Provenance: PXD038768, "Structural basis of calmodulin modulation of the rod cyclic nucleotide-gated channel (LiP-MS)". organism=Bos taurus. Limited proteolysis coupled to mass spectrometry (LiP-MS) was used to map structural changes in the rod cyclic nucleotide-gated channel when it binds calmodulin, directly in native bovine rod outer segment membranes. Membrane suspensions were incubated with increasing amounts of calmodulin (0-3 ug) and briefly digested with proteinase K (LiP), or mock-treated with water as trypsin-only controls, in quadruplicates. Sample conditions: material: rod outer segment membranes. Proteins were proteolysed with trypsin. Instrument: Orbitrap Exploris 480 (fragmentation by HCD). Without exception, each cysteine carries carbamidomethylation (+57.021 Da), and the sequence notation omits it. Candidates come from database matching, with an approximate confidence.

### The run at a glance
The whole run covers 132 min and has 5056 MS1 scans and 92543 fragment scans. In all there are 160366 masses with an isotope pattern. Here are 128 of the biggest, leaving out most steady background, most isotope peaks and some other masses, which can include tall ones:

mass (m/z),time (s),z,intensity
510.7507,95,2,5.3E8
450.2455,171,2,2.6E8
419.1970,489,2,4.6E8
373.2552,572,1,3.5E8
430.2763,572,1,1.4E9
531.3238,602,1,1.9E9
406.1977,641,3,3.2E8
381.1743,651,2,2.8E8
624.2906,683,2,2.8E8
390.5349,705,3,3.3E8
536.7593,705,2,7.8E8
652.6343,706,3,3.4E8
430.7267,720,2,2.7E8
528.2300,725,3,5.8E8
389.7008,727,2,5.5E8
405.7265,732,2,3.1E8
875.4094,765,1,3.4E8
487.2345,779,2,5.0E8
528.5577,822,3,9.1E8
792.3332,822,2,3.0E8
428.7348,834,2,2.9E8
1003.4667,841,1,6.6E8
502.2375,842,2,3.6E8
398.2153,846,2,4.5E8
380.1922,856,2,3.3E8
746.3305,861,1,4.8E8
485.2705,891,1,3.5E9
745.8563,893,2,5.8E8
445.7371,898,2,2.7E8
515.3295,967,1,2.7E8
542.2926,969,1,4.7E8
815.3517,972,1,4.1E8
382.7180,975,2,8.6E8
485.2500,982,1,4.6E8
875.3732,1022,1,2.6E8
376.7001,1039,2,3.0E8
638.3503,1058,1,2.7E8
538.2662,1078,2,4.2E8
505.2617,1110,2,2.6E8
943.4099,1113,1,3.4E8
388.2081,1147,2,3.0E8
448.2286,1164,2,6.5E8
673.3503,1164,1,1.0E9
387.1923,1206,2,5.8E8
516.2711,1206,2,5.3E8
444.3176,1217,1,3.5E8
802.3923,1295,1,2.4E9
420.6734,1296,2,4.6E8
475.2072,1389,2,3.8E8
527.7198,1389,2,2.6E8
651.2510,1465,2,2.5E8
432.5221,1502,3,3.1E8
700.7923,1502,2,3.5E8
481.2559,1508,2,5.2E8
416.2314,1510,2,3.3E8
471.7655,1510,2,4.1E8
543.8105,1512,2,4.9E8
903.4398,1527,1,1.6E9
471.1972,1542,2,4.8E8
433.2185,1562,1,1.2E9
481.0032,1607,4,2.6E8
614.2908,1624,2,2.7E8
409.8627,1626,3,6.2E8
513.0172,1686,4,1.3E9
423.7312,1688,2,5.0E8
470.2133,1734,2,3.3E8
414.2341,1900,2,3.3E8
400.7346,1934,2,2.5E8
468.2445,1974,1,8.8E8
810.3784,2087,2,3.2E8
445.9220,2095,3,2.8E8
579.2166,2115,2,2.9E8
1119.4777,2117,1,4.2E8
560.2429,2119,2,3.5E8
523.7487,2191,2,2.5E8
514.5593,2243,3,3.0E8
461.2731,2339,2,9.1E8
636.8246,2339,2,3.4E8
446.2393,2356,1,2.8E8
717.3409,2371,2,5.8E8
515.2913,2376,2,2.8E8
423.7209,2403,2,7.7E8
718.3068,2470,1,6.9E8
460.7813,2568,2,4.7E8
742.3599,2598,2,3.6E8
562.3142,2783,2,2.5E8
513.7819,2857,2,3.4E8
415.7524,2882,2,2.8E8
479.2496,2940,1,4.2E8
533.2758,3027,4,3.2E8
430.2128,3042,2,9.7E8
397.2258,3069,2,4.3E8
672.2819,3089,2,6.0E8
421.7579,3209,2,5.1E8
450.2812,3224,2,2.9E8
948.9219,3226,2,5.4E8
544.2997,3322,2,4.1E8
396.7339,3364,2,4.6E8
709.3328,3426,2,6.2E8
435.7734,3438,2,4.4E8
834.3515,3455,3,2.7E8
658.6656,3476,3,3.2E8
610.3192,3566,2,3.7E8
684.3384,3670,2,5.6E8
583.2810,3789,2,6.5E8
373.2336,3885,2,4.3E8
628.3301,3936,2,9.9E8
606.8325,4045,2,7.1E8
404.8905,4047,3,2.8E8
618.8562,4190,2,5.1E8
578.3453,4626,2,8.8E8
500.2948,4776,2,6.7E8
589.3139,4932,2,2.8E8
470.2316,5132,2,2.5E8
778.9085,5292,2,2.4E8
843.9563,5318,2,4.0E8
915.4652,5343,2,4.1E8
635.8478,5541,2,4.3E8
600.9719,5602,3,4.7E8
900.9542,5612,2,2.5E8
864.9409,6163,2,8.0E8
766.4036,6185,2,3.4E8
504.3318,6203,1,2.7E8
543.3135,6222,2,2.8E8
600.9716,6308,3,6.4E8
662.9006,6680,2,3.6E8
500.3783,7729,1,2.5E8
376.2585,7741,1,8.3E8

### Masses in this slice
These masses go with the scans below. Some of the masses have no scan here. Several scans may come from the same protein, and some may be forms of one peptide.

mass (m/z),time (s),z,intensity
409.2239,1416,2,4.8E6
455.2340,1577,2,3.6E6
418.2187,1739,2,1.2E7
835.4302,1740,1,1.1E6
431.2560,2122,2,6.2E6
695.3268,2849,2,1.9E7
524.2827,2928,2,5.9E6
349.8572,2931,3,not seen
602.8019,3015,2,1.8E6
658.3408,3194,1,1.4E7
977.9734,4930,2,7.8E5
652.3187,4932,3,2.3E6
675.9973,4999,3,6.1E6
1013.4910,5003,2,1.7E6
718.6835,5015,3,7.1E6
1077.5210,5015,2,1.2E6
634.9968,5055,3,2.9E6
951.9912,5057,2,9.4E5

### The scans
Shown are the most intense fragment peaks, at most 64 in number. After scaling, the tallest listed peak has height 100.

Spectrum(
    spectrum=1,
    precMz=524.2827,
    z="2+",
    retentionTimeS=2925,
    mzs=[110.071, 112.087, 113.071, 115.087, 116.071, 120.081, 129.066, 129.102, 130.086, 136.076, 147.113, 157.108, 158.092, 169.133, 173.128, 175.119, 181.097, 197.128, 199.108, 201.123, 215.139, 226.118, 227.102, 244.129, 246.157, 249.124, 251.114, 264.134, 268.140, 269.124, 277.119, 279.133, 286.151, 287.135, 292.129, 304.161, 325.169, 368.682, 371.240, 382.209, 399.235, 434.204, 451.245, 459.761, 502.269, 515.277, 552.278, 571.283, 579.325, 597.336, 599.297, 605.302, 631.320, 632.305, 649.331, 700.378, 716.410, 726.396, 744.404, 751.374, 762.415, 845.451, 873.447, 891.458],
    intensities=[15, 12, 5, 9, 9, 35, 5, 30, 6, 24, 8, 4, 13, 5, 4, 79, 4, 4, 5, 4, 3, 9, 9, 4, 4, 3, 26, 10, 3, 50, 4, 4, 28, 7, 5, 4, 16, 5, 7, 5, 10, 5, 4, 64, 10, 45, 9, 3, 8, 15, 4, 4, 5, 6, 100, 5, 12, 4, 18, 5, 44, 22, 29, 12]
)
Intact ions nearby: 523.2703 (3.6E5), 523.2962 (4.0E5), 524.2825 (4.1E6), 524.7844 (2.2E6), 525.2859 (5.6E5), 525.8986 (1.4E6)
Possible peptides:
1. ERIPTFER (prob. 0.99)
Marked peaks:
mz,ion
175.12,y1 +R
304.16,y2 +E
552.28,y4 +TF
649.33,y5 +P
325.17,y5 2+
762.42,y6 +I
459.76,y7 2+ +R
286.15,b2 +ER
399.24,b3 +I
597.34,b5 +PT
744.40,b6 +F
873.45,b7 +E
157.11,y1-H2O
158.09,y1-NH3
287.14,y2-NH3
434.20,y3-NH3
631.32,y5-H2O
632.31,y5-NH3
451.25,y7-NH3 2+
268.14,b2-H2O
269.12,b2-NH3
382.21,b3-NH3
579.33,b5-H2O
726.40,b6-H2O
371.24,a3
716.41,a6
845.45,a7
515.28,precursor-H2O 2+
181.10,int. PT-H2O
199.11,int. PT
249.12,int. TF
277.12,int. FE
112.09,imm R-NH3
120.08,imm F

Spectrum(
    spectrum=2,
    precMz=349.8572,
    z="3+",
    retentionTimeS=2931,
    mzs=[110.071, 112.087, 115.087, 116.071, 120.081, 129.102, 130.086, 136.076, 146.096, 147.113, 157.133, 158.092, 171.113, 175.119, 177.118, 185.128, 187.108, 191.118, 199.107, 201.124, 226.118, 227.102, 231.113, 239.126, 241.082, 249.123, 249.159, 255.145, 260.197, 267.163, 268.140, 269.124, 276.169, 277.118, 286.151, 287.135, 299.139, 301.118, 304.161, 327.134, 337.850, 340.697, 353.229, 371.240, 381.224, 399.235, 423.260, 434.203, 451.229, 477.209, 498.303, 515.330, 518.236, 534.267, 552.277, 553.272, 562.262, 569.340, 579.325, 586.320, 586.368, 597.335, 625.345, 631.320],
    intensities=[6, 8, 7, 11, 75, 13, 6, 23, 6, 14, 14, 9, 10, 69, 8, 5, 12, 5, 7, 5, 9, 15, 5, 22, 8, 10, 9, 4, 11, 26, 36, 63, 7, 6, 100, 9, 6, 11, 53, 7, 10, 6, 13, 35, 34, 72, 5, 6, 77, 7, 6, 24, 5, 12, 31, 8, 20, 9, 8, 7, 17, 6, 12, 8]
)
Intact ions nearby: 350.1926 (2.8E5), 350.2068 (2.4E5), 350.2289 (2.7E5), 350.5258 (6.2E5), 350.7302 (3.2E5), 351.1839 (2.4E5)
The same neutral mass as scan 1, at another charge and at about the same time. Recurring here: scan 1's b2, b3, b5, y1, y2 and y4.
Possible peptides:
1. ERIPTFER (prob. 0.99)
Marked peaks:
mz,ion
175.12,y1 +R
304.16,y2 +E
451.23,y3 +F
226.12,y3 2+
552.28,y4 +T
286.15,b2 +ER
399.24,b3 +I
597.34,b5 +PT
158.09,y1-NH3
287.14,y2-NH3
434.20,y3-NH3
534.27,y4-H2O
631.32,y5-H2O
268.14,b2-H2O
269.12,b2-NH3
381.22,b3-H2O
191.12,b3-H2O 2+
579.33,b5-H2O
371.24,a3
569.34,a5
171.11,int. PT-CO
199.11,int. PT
231.11,int. TF-H2O
249.12,int. TF
277.12,int. FE
112.09,imm R-NH3
120.08,imm F

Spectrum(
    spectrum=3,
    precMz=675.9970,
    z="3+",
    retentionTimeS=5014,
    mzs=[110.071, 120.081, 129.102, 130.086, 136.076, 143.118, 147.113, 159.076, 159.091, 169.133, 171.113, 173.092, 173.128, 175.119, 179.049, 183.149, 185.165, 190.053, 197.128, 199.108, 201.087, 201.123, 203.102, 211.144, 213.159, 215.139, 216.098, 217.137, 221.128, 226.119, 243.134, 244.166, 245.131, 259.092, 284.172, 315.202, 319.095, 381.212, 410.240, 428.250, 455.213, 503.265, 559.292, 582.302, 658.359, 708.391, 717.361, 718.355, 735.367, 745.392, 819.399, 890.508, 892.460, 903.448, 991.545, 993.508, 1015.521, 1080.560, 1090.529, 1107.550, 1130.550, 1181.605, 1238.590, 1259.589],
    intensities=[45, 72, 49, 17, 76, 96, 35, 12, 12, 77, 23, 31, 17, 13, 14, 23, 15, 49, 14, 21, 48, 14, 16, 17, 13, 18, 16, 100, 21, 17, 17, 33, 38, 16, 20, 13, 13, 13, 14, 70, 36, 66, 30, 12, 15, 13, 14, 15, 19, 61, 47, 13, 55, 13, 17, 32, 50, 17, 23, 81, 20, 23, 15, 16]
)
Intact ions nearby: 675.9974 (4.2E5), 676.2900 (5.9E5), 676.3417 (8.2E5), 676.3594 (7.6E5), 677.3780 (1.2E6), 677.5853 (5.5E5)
Possible peptides:
1. AEIENPLEDPVTGDYVHK (prob. 0.99)
Marked peaks:
mz,ion
147.11,y1 +K
284.17,y2 +H
718.36,y6
819.40,y7 +T
1015.52,y9 +PV
1130.55,y10 +D
1259.59,y11 +E
735.37,y13 2+ +PL
201.09,b2 +AE
129.10,y1-H2O
130.09,y1-NH3
173.09,a2
455.21,int. PLED
110.07,imm H
136.08,imm Y

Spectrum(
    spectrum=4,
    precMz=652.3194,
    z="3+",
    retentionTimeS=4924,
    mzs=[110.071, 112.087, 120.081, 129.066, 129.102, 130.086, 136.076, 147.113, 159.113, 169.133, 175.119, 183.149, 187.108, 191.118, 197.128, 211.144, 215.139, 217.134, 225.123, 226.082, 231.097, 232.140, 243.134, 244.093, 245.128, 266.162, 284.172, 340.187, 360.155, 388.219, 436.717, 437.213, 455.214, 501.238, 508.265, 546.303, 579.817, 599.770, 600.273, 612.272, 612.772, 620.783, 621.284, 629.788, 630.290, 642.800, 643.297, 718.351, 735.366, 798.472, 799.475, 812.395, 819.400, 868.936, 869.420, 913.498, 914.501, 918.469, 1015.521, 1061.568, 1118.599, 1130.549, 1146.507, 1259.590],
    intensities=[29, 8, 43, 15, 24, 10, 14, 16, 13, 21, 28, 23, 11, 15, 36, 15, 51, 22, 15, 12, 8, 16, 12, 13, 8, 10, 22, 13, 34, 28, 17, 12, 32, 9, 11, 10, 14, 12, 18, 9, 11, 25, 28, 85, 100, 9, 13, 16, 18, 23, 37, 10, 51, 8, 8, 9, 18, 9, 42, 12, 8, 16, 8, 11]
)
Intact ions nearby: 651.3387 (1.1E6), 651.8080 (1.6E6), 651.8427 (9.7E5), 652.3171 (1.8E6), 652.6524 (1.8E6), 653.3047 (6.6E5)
Against scan 3, the neutral mass is about 71.03 Da lighter. Shared peaks include that scan's y1, y2, y6, y7, y9, y10, y11 and y13 2+.
Possible peptides:
1. EIENPLEDPVTGDYVHK (prob. 0.99)
Marked peaks:
mz,ion
147.11,y1 +K
284.17,y2 +H
546.30,y4 +YV
718.35,y6 +GD
819.40,y7 +T
918.47,y8 +V
1015.52,y9 +P
508.27,y9 2+
1130.55,y10 +D
1259.59,y11 +E
735.37,y13 2+ +PL
243.13,b2 +EI
129.10,y1-H2O
130.09,y1-NH3
266.16,y2-H2O
225.12,b2-H2O
215.14,a2
340.19,int. PLE
455.21,int. PLED
110.07,imm H
136.08,imm Y

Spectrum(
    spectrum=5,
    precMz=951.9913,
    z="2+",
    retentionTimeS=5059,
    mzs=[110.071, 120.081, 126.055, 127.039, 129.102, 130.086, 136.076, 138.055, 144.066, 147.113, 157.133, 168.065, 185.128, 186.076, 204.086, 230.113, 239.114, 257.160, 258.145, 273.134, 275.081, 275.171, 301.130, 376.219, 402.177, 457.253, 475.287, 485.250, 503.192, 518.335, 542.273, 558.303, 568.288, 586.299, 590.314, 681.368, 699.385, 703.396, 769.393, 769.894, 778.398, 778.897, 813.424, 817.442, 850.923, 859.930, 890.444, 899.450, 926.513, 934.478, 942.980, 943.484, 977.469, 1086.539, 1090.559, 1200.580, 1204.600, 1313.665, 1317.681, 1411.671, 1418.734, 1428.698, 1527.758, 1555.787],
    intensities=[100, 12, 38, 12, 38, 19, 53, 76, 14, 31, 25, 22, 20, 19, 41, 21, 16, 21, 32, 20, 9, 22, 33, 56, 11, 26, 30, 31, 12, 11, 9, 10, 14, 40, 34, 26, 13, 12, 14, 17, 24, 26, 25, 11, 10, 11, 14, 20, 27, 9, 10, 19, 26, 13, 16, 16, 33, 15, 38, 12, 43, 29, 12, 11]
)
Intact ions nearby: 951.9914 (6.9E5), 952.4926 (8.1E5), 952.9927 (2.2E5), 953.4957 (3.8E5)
Possible peptides:
1. AIYHTLNLCNIDVTQK (prob. 0.99)
Marked peaks:
mz,ion
147.11,y1 +K
275.17,y2 +Q
376.22,y3 +T
475.29,y4 +V
590.31,y5 +D
703.40,y6 +I
817.44,y7 +N
977.47,y8 +C
1090.56,y9 +L
1204.60,y10 +N
1317.68,y11 +L
1418.73,y12 +T
1555.79,y13 +H
778.40,y13 2+
859.93,y14 2+ +Y
185.13,b2 +AI
485.25,b4 +YH
586.30,b5 +T
699.39,b6 +L
813.42,b7 +N
926.51,b8 +L
1086.54,b9 +C
1200.58,b10 +N
1313.67,b11 +I
1428.70,b12 +D
1527.76,b13 +V
129.10,y1-H2O
130.09,y1-NH3
257.16,y2-H2O
258.15,y2-NH3
769.39,y13-H2O 2+
850.92,y14-H2O 2+
568.29,b5-H2O
681.37,b6-H2O
1411.67,b12-NH3
157.13,a2
457.25,a4
558.30,a5
942.98,precursor-H2O 2+
943.48,precursor-NH3 2+
230.11,int. TQ
239.11,int. HT
273.13,int. YH-CO
275.08,int. CN
301.13,int. YH
402.18,int. YHT
503.19,int. CNID
110.07,imm H
136.08,imm Y
769.89,y13-H2O 2+ 13C
778.90,y13 2+ 13C

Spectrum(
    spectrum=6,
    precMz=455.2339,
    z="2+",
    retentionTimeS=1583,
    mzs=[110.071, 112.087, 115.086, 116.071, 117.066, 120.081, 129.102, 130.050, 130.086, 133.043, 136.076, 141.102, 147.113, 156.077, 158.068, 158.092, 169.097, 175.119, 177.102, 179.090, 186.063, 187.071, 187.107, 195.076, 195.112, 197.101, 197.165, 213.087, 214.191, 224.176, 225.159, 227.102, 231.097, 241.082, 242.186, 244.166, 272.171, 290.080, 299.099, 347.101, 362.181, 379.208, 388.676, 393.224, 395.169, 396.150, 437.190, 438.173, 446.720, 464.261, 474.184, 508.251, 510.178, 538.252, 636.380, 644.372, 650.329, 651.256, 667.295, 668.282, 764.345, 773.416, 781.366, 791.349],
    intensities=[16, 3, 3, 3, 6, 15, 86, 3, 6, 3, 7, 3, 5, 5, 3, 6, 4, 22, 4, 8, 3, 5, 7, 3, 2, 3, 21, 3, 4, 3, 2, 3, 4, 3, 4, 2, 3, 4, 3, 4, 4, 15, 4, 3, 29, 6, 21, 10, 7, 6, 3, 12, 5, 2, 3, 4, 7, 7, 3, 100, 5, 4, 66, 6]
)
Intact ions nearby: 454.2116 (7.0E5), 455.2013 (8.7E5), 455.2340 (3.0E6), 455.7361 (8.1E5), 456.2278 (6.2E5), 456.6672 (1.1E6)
Possible peptides:
1. KICEGFR (prob. 0.90)
Marked peaks:
mz,ion
175.12,y1 +R
379.21,y3 +GF
508.25,y4 +E
668.28,y5 +C
781.37,y6 +I
242.19,b2 +KI
158.09,y1-NH3
362.18,y3-NH3
651.26,y5-NH3
764.35,y6-NH3
224.18,b2-H2O
225.16,b2-NH3
214.19,a2
446.72,precursor-NH3 2+
187.07,int. EG
290.08,int. CE
347.10,int. CEG
112.09,imm R-NH3
120.08,imm F
133.04,imm C(cam)

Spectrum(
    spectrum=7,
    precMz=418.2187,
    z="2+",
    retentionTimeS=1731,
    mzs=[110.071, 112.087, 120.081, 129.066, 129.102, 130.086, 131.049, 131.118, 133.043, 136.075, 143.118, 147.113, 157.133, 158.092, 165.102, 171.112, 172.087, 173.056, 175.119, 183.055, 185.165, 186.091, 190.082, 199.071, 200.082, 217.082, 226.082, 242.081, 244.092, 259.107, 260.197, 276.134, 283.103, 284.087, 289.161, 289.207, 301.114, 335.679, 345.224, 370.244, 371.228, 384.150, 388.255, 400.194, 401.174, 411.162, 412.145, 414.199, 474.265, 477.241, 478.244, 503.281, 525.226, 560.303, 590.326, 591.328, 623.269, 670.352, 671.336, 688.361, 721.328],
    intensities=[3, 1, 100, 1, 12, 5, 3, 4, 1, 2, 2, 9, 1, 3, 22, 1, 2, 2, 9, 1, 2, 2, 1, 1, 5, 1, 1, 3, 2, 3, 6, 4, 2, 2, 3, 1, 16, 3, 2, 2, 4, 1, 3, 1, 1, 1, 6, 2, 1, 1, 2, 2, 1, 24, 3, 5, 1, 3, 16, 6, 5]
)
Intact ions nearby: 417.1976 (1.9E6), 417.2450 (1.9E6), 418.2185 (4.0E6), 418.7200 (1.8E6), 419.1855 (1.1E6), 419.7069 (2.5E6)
Possible peptides:
1. FQGDQLK (prob. 0.99)
Marked peaks:
mz,ion
147.11,y1 +K
260.20,y2 +L
388.26,y3 +Q
503.28,y4 +D
560.30,y5 +G
688.36,y6 +Q
276.13,b2 +FQ
129.10,y1-H2O
130.09,y1-NH3
370.24,y3-H2O
371.23,y3-NH3
670.35,y6-H2O
671.34,y6-NH3
335.68,y6-H2O 2+
259.11,b2-NH3
173.06,int. GD
244.09,int. DQ
301.11,int. QGD
414.20,int. GDQL
120.08,imm F

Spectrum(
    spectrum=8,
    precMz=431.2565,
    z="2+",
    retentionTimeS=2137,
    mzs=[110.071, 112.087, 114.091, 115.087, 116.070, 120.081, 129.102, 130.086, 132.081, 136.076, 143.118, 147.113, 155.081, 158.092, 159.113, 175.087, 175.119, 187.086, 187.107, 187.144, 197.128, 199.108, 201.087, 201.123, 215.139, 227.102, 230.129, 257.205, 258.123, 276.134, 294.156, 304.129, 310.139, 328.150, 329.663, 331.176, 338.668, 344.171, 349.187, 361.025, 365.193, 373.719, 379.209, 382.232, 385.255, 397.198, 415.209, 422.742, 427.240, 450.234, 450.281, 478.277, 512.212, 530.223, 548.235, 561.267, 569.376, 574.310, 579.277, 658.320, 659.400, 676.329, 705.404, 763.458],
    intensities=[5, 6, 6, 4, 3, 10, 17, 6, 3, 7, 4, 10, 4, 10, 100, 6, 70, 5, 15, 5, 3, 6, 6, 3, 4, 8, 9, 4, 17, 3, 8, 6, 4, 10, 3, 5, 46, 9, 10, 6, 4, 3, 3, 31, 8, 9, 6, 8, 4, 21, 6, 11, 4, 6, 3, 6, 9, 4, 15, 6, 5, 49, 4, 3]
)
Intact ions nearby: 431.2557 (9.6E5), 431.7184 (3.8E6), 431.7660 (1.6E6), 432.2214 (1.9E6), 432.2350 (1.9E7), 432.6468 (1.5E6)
Possible peptides:
1. RGNVFLR (prob. 0.75)
2. RAAQFLR (prob. 0.20)
The evidence is split between these peptides.
Marked peaks under the best match:
mz,ion
175.12,y1 +R
705.40,y6
427.24,b4
574.31,b5 +F
158.09,y1-NH3
422.74,precursor-NH3 2+
112.09,imm R-NH3
120.08,imm F

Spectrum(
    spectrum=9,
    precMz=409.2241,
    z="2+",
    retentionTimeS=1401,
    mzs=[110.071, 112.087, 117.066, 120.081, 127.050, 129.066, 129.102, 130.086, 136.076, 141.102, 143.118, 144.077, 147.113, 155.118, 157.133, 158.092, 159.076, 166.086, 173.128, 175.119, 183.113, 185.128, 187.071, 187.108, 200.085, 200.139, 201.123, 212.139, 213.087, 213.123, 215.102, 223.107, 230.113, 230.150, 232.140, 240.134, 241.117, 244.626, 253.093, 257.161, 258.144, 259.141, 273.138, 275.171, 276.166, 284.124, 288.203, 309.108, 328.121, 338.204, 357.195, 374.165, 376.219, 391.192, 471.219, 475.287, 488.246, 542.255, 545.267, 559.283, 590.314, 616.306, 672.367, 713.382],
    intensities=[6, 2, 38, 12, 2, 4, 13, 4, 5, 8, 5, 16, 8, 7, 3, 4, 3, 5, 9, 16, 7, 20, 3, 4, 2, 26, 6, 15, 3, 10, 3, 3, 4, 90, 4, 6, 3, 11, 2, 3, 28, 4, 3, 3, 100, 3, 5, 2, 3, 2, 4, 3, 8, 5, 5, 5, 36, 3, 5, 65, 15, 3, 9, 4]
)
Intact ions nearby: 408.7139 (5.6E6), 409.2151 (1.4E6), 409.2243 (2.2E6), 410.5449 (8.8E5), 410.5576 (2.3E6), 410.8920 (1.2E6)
Against scan 5, this peptide measures about 1085.53 Da lighter. The peaks in common include that scan's y1, y2, y3, y4 and y5.
Possible peptides:
1. NIDVTQK (prob. 0.90)
Marked peaks:
mz,ion
147.11,y1 +K
275.17,y2 +Q
376.22,y3 +T
475.29,y4 +V
590.31,y5 +D
129.10,y1-H2O
130.09,y1-NH3
257.16,y2-H2O
258.14,y2-NH3
200.14,a2

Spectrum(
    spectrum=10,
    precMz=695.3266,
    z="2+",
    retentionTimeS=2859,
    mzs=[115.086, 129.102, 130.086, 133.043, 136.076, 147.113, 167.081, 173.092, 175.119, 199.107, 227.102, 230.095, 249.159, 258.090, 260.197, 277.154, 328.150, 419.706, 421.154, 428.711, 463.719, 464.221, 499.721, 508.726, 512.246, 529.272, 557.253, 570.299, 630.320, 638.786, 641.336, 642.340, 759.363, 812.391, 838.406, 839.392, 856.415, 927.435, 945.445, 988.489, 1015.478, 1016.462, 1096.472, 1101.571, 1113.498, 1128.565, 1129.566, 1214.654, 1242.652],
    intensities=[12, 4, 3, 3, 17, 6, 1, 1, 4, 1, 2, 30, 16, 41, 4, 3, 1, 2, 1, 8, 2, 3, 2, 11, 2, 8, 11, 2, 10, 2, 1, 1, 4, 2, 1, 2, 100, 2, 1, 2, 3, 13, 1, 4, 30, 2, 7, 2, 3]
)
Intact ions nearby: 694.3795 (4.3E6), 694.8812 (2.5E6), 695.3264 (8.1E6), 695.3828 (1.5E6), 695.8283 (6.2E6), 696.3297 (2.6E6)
Possible peptides:
1. LYPCPETPQER (prob. 0.99)
Marked peaks:
mz,ion
175.12,y1 +R
529.27,y4 +PQE
630.32,y5 +T
759.36,y6 +E
856.42,y7 +P
428.71,y7 2+
508.73,y8 2+ +C
1113.50,y9 +P
557.25,y9 2+
638.79,y10 2+ +Y
277.15,b2 +LY
512.25,y4-NH3
838.41,y7-H2O
839.39,y7-NH3
419.71,y7-H2O 2+
499.72,y8-H2O 2+
1096.47,y9-NH3
249.16,a2
199.11,int. TP
227.10,int. PE
230.10,int. PC-CO
258.09,int. PC
328.15,int. PET
421.15,int. YPC
133.04,imm C(cam)
136.08,imm Y

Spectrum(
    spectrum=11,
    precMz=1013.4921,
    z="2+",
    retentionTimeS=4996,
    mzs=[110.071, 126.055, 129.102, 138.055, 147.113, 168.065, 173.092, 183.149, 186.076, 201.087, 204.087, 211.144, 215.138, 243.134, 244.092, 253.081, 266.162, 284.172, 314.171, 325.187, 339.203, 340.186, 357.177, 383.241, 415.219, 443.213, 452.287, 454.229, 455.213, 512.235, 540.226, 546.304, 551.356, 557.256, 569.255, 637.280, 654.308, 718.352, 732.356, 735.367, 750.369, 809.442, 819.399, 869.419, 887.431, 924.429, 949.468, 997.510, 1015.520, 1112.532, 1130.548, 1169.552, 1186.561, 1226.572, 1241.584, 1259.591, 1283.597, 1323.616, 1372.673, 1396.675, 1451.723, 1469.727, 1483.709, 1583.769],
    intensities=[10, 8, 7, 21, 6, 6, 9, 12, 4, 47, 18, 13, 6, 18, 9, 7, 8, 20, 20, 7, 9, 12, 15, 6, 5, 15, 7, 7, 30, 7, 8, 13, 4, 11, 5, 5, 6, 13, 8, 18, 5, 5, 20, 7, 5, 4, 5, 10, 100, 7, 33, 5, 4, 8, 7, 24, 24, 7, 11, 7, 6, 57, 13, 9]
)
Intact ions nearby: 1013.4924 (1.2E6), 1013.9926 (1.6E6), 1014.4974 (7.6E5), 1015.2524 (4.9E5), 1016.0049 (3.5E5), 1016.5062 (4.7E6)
The same neutral mass as scan 3, in a different charge state and at about the same time. Shared peaks include that scan's y1, y2, y6, y7, y9, y10, y11 and y13 2+.
Possible peptides:
1. AEIENPLEDPVTGDYVHK (prob. 0.99)
Marked peaks:
mz,ion
147.11,y1 +K
284.17,y2 +H
383.24,y3 +V
546.30,y4 +Y
718.35,y6 +GD
819.40,y7 +T
1015.52,y9 +PV
1130.55,y10 +D
1259.59,y11 +E
1372.67,y12 +L
1469.73,y13 +P
735.37,y13 2+
1583.77,y14 +N
201.09,b2 +AE
314.17,b3 +I
443.21,b4 +E
557.26,b5 +N
654.31,b6 +P
129.10,y1-H2O
266.16,y2-H2O
997.51,y9-H2O
1112.53,y10-H2O
1241.58,y11-H2O
1451.72,y13-H2O
540.23,b5-NH3
637.28,b6-NH3
750.37,b7-NH3
173.09,a2
415.22,a4
183.15,int. PL-CO
211.14,int. PL
215.14,int. EI-CO
243.13,int. EI
244.09,int. EN
325.19,int. NPL
340.19,int. PLE
357.18,int. IEN
454.23,int. IENP
455.21,int. PLED
110.07,imm H

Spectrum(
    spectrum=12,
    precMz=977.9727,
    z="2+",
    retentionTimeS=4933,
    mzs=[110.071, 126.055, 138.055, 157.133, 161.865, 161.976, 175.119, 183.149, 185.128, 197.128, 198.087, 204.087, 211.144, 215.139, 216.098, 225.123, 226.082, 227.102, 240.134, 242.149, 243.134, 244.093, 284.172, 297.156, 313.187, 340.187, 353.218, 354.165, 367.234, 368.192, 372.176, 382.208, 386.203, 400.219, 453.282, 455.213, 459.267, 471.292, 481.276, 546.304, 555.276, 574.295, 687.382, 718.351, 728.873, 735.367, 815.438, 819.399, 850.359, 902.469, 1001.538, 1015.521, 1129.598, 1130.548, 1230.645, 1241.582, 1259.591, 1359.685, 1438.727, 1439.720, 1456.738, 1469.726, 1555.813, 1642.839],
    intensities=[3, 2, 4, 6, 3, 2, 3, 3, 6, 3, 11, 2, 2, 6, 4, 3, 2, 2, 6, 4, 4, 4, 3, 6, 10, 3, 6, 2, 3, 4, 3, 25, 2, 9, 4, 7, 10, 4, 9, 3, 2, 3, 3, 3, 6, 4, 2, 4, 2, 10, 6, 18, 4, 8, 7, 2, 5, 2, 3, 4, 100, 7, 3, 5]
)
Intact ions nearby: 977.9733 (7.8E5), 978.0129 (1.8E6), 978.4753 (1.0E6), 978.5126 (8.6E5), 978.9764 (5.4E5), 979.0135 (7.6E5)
The same neutral mass as scan 4, in a different charge state and at about the same time. Shared peaks include scan 4's y2, y4, y6, y7, y9, y10, y11 and y13 2+.
Possible peptides:
1. EIENPLEDPVTGDYVHK (prob. 0.99)
Marked peaks:
mz,ion
284.17,y2 +HK
546.30,y4 +YV
718.35,y6 +GD
819.40,y7 +T
1015.52,y9 +PV
1130.55,y10 +D
1259.59,y11 +E
1469.73,y13 +PL
735.37,y13 2+
243.13,b2 +EI
372.18,b3 +E
1241.58,y11-H2O
225.12,b2-H2O
354.17,b3-H2O
215.14,a2
110.07,imm H

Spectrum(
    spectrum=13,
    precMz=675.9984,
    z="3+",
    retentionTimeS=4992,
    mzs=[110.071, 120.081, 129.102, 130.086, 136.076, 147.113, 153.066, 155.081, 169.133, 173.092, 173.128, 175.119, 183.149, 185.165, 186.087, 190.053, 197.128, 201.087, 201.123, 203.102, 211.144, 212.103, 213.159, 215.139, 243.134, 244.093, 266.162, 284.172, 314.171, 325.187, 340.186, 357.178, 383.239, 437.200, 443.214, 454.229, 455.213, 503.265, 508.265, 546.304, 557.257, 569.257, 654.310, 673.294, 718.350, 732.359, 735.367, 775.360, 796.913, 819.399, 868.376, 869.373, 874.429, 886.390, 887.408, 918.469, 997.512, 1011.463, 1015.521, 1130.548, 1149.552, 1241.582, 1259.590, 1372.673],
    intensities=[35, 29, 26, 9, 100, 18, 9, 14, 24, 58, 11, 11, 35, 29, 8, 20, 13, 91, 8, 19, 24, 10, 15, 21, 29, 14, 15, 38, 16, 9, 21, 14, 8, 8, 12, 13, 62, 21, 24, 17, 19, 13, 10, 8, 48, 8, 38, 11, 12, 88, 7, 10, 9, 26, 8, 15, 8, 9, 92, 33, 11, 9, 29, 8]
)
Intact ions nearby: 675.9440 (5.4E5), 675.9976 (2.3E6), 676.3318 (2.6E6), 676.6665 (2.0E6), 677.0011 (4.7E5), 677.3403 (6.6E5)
The same neutral mass as scan 11, in a different charge state and at about the same time. Recurring here: scan 11's y4, y6, y7, y9, y10, y11, y12 and y13 2+.
Possible peptides:
1. AEIENPLEDPVTGDYVHK (prob. 0.99)
Marked peaks:
mz,ion
147.11,y1 +K
284.17,y2 +H
383.24,y3 +V
546.30,y4 +Y
718.35,y6 +GD
819.40,y7 +T
918.47,y8 +V
1015.52,y9 +P
508.27,y9 2+
1130.55,y10 +D
1259.59,y11 +E
1372.67,y12 +L
735.37,y13 2+ +P
201.09,b2 +AE
314.17,b3 +I
443.21,b4 +E
557.26,b5 +N
654.31,b6 +P
1011.46,b9 +LED
129.10,y1-H2O
130.09,y1-NH3
266.16,y2-H2O
997.51,y9-H2O
1241.58,y11-H2O
173.09,a2
169.13,int. PV-CO
173.13,int. VT-CO
183.15,int. PL-CO
197.13,int. PV
201.12,int. VT
211.14,int. PL
212.10,int. NP
215.14,int. EI-CO
243.13,int. EI
244.09,int. EN
325.19,int. NPL
340.19,int. PLE
357.18,int. IEN
454.23,int. IENP
455.21,int. PLED
110.07,imm H
136.08,imm Y

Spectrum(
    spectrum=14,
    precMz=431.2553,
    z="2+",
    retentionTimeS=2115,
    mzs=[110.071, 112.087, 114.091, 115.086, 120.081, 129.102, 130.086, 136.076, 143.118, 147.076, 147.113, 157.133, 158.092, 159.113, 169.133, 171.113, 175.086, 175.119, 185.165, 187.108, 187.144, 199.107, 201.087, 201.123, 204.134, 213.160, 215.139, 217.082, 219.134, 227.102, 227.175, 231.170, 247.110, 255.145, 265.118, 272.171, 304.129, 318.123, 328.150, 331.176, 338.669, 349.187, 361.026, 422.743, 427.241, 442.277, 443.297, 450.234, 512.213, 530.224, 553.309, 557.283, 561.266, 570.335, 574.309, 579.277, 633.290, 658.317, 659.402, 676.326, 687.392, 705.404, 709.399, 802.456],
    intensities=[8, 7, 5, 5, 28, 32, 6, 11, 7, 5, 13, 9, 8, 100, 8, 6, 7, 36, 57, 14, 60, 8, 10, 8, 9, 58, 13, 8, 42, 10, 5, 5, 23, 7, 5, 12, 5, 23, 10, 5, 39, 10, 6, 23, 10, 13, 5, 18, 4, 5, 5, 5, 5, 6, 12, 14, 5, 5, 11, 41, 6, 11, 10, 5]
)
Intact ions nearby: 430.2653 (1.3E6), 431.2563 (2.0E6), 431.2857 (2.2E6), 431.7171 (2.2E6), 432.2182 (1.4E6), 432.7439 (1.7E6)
Possible peptides:
1. RGNVFLR (prob. 0.45)
2. RAAQFLR (prob. 0.20)
The evidence is split between these peptides.
Marked peaks under the best match:
mz,ion
175.12,y1 +R
705.40,y6
427.24,b4
574.31,b5 +F
687.39,b6 +L
158.09,y1-NH3
557.28,b5-NH3
659.40,a6
422.74,precursor-NH3 2+
112.09,imm R-NH3
120.08,imm F

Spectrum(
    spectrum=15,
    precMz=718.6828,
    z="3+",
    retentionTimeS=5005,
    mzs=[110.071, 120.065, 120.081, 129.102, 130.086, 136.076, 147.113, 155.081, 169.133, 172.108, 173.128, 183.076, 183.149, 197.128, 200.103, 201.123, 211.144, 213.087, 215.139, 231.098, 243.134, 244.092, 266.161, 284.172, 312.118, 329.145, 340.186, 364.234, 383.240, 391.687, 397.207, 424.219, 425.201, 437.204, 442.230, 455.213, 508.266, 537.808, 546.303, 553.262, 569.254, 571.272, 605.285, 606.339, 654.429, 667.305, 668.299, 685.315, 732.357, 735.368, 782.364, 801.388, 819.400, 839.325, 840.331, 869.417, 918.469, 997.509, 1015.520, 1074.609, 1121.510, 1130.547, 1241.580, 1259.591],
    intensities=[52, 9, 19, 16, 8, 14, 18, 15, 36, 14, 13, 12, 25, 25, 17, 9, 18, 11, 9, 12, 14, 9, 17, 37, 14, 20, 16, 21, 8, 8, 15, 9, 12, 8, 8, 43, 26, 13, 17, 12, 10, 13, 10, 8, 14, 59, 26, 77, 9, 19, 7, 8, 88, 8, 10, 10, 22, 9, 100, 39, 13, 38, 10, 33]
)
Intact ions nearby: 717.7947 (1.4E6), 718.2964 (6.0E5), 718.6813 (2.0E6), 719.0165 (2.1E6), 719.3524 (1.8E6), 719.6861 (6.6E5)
Against scan 13, the neutral mass is about 128.05 Da heavier. Recurring here: scan 13's y4, y7, y8, y9, y9 2+, y10, y11 and y13 2+. Shifted by that mass: scan 13's b2 to 329.15 (b3 here), b3 to 442.23 (b4 here), b4 to 571.27 (b5 here), b5 to 685.32 (b6 here), b6 to 782.36 (b7 here).
Possible peptides:
1. QAEIENPLEDPVTGDYVHK (prob. 0.99)
Marked peaks:
mz,ion
147.11,y1 +K
284.17,y2 +H
383.24,y3 +V
546.30,y4 +Y
819.40,y7 +TGD
918.47,y8 +V
1015.52,y9 +P
508.27,y9 2+
1130.55,y10 +D
1259.59,y11 +E
735.37,y13 2+ +PL
200.10,b2 +QA
329.15,b3 +E
442.23,b4 +I
571.27,b5 +E
685.32,b6 +N
782.36,b7 +P
129.10,y1-H2O
130.09,y1-NH3
266.16,y2-H2O
801.39,y7-H2O
997.51,y9-H2O
1241.58,y11-H2O
183.08,b2-NH3
312.12,b3-NH3
424.22,b4-H2O
425.20,b4-NH3
553.26,b5-H2O
667.31,b6-H2O
1121.51,b10-H2O
172.11,a2
169.13,int. PV-CO
173.13,int. VT-CO
183.15,int. PL-CO
197.13,int. PV
201.12,int. VT
211.14,int. PL
213.09,int. DP
215.14,int. EI-CO
243.13,int. EI
244.09,int. EN
340.19,int. PLE
455.21,int. PLED
110.07,imm H
136.08,imm Y

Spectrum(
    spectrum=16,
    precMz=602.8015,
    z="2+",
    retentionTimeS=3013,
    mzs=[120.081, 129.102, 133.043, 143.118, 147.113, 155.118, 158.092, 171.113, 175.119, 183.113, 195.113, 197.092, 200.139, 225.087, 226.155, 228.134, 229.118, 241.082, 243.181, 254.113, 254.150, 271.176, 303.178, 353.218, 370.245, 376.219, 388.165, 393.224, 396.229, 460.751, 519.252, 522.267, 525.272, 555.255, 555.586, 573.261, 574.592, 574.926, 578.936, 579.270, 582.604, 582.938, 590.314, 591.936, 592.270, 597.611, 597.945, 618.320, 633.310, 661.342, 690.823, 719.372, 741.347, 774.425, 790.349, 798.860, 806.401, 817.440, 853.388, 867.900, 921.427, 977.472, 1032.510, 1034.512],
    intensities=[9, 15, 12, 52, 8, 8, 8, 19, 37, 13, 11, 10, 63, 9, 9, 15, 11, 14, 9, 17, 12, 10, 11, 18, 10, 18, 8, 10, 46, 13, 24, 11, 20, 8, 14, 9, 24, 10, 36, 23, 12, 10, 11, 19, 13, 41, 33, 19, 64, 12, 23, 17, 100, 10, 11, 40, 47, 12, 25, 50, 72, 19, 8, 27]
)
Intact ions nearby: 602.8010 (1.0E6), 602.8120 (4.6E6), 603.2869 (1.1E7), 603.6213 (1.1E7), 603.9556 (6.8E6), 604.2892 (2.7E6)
Against scan 9, the neutral mass is about 387.15 Da heavier. Shared peaks include that scan's y1, y3 and y5.
Possible peptides:
1. NLCNIDVTQK (prob. 0.65)
Marked peaks:
mz,ion
147.11,y1 +K
376.22,y3 +TQ
590.31,y5 +DV
817.44,y7 +NI
977.47,y8 +C
228.13,b2 +NL
388.17,b3 +C
129.10,y1-H2O
200.14,a2
133.04,imm C(cam)

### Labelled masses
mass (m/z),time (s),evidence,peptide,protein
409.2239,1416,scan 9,NIDVTQK,ATP6V0A1
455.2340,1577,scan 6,KICEGFR,ATP6V0A1
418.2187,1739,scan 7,FQGDQLK,ATP6V0A1
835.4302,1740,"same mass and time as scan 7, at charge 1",FQGDQLK,ATP6V0A1
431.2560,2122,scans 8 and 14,RGNVFLR (uncertain),"ATP6V0A1, if the peptide is right"
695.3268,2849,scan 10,LYPCPETPQER,ATP6V0A1
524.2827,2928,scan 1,ERIPTFER,ATP6V0A1
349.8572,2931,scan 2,ERIPTFER,ATP6V0A1
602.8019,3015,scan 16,NLCNIDVTQK (uncertain),"ATP6V0A1, if the peptide is right"
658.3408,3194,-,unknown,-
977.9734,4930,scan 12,EIENPLEDPVTGDYVHK,ATP6V0A1
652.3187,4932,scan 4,EIENPLEDPVTGDYVHK,ATP6V0A1
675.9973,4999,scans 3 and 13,AEIENPLEDPVTGDYVHK,ATP6V0A1
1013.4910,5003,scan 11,AEIENPLEDPVTGDYVHK,ATP6V0A1
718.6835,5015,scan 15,QAEIENPLEDPVTGDYVHK,ATP6V0A1
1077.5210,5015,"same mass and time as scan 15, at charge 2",QAEIENPLEDPVTGDYVHK,ATP6V0A1
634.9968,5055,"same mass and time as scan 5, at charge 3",AIYHTLNLCNIDVTQK,ATP6V0A1
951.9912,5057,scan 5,AIYHTLNLCNIDVTQK,ATP6V0A1

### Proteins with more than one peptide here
- Scans 1, 2, 3, 4, 5, 6, 7, 9, 10, 11, 12, 13 and 15: 9 peptides of V-type proton ATPase 116 kDa subunit a 1 (ATP6V0A1, Q29466). These scans cover residues 178-185, 199-217, 224-230, 235-241, 244-254 and 302-317 of its 838 residues. Scans 8, 14 and 16 may belong here too.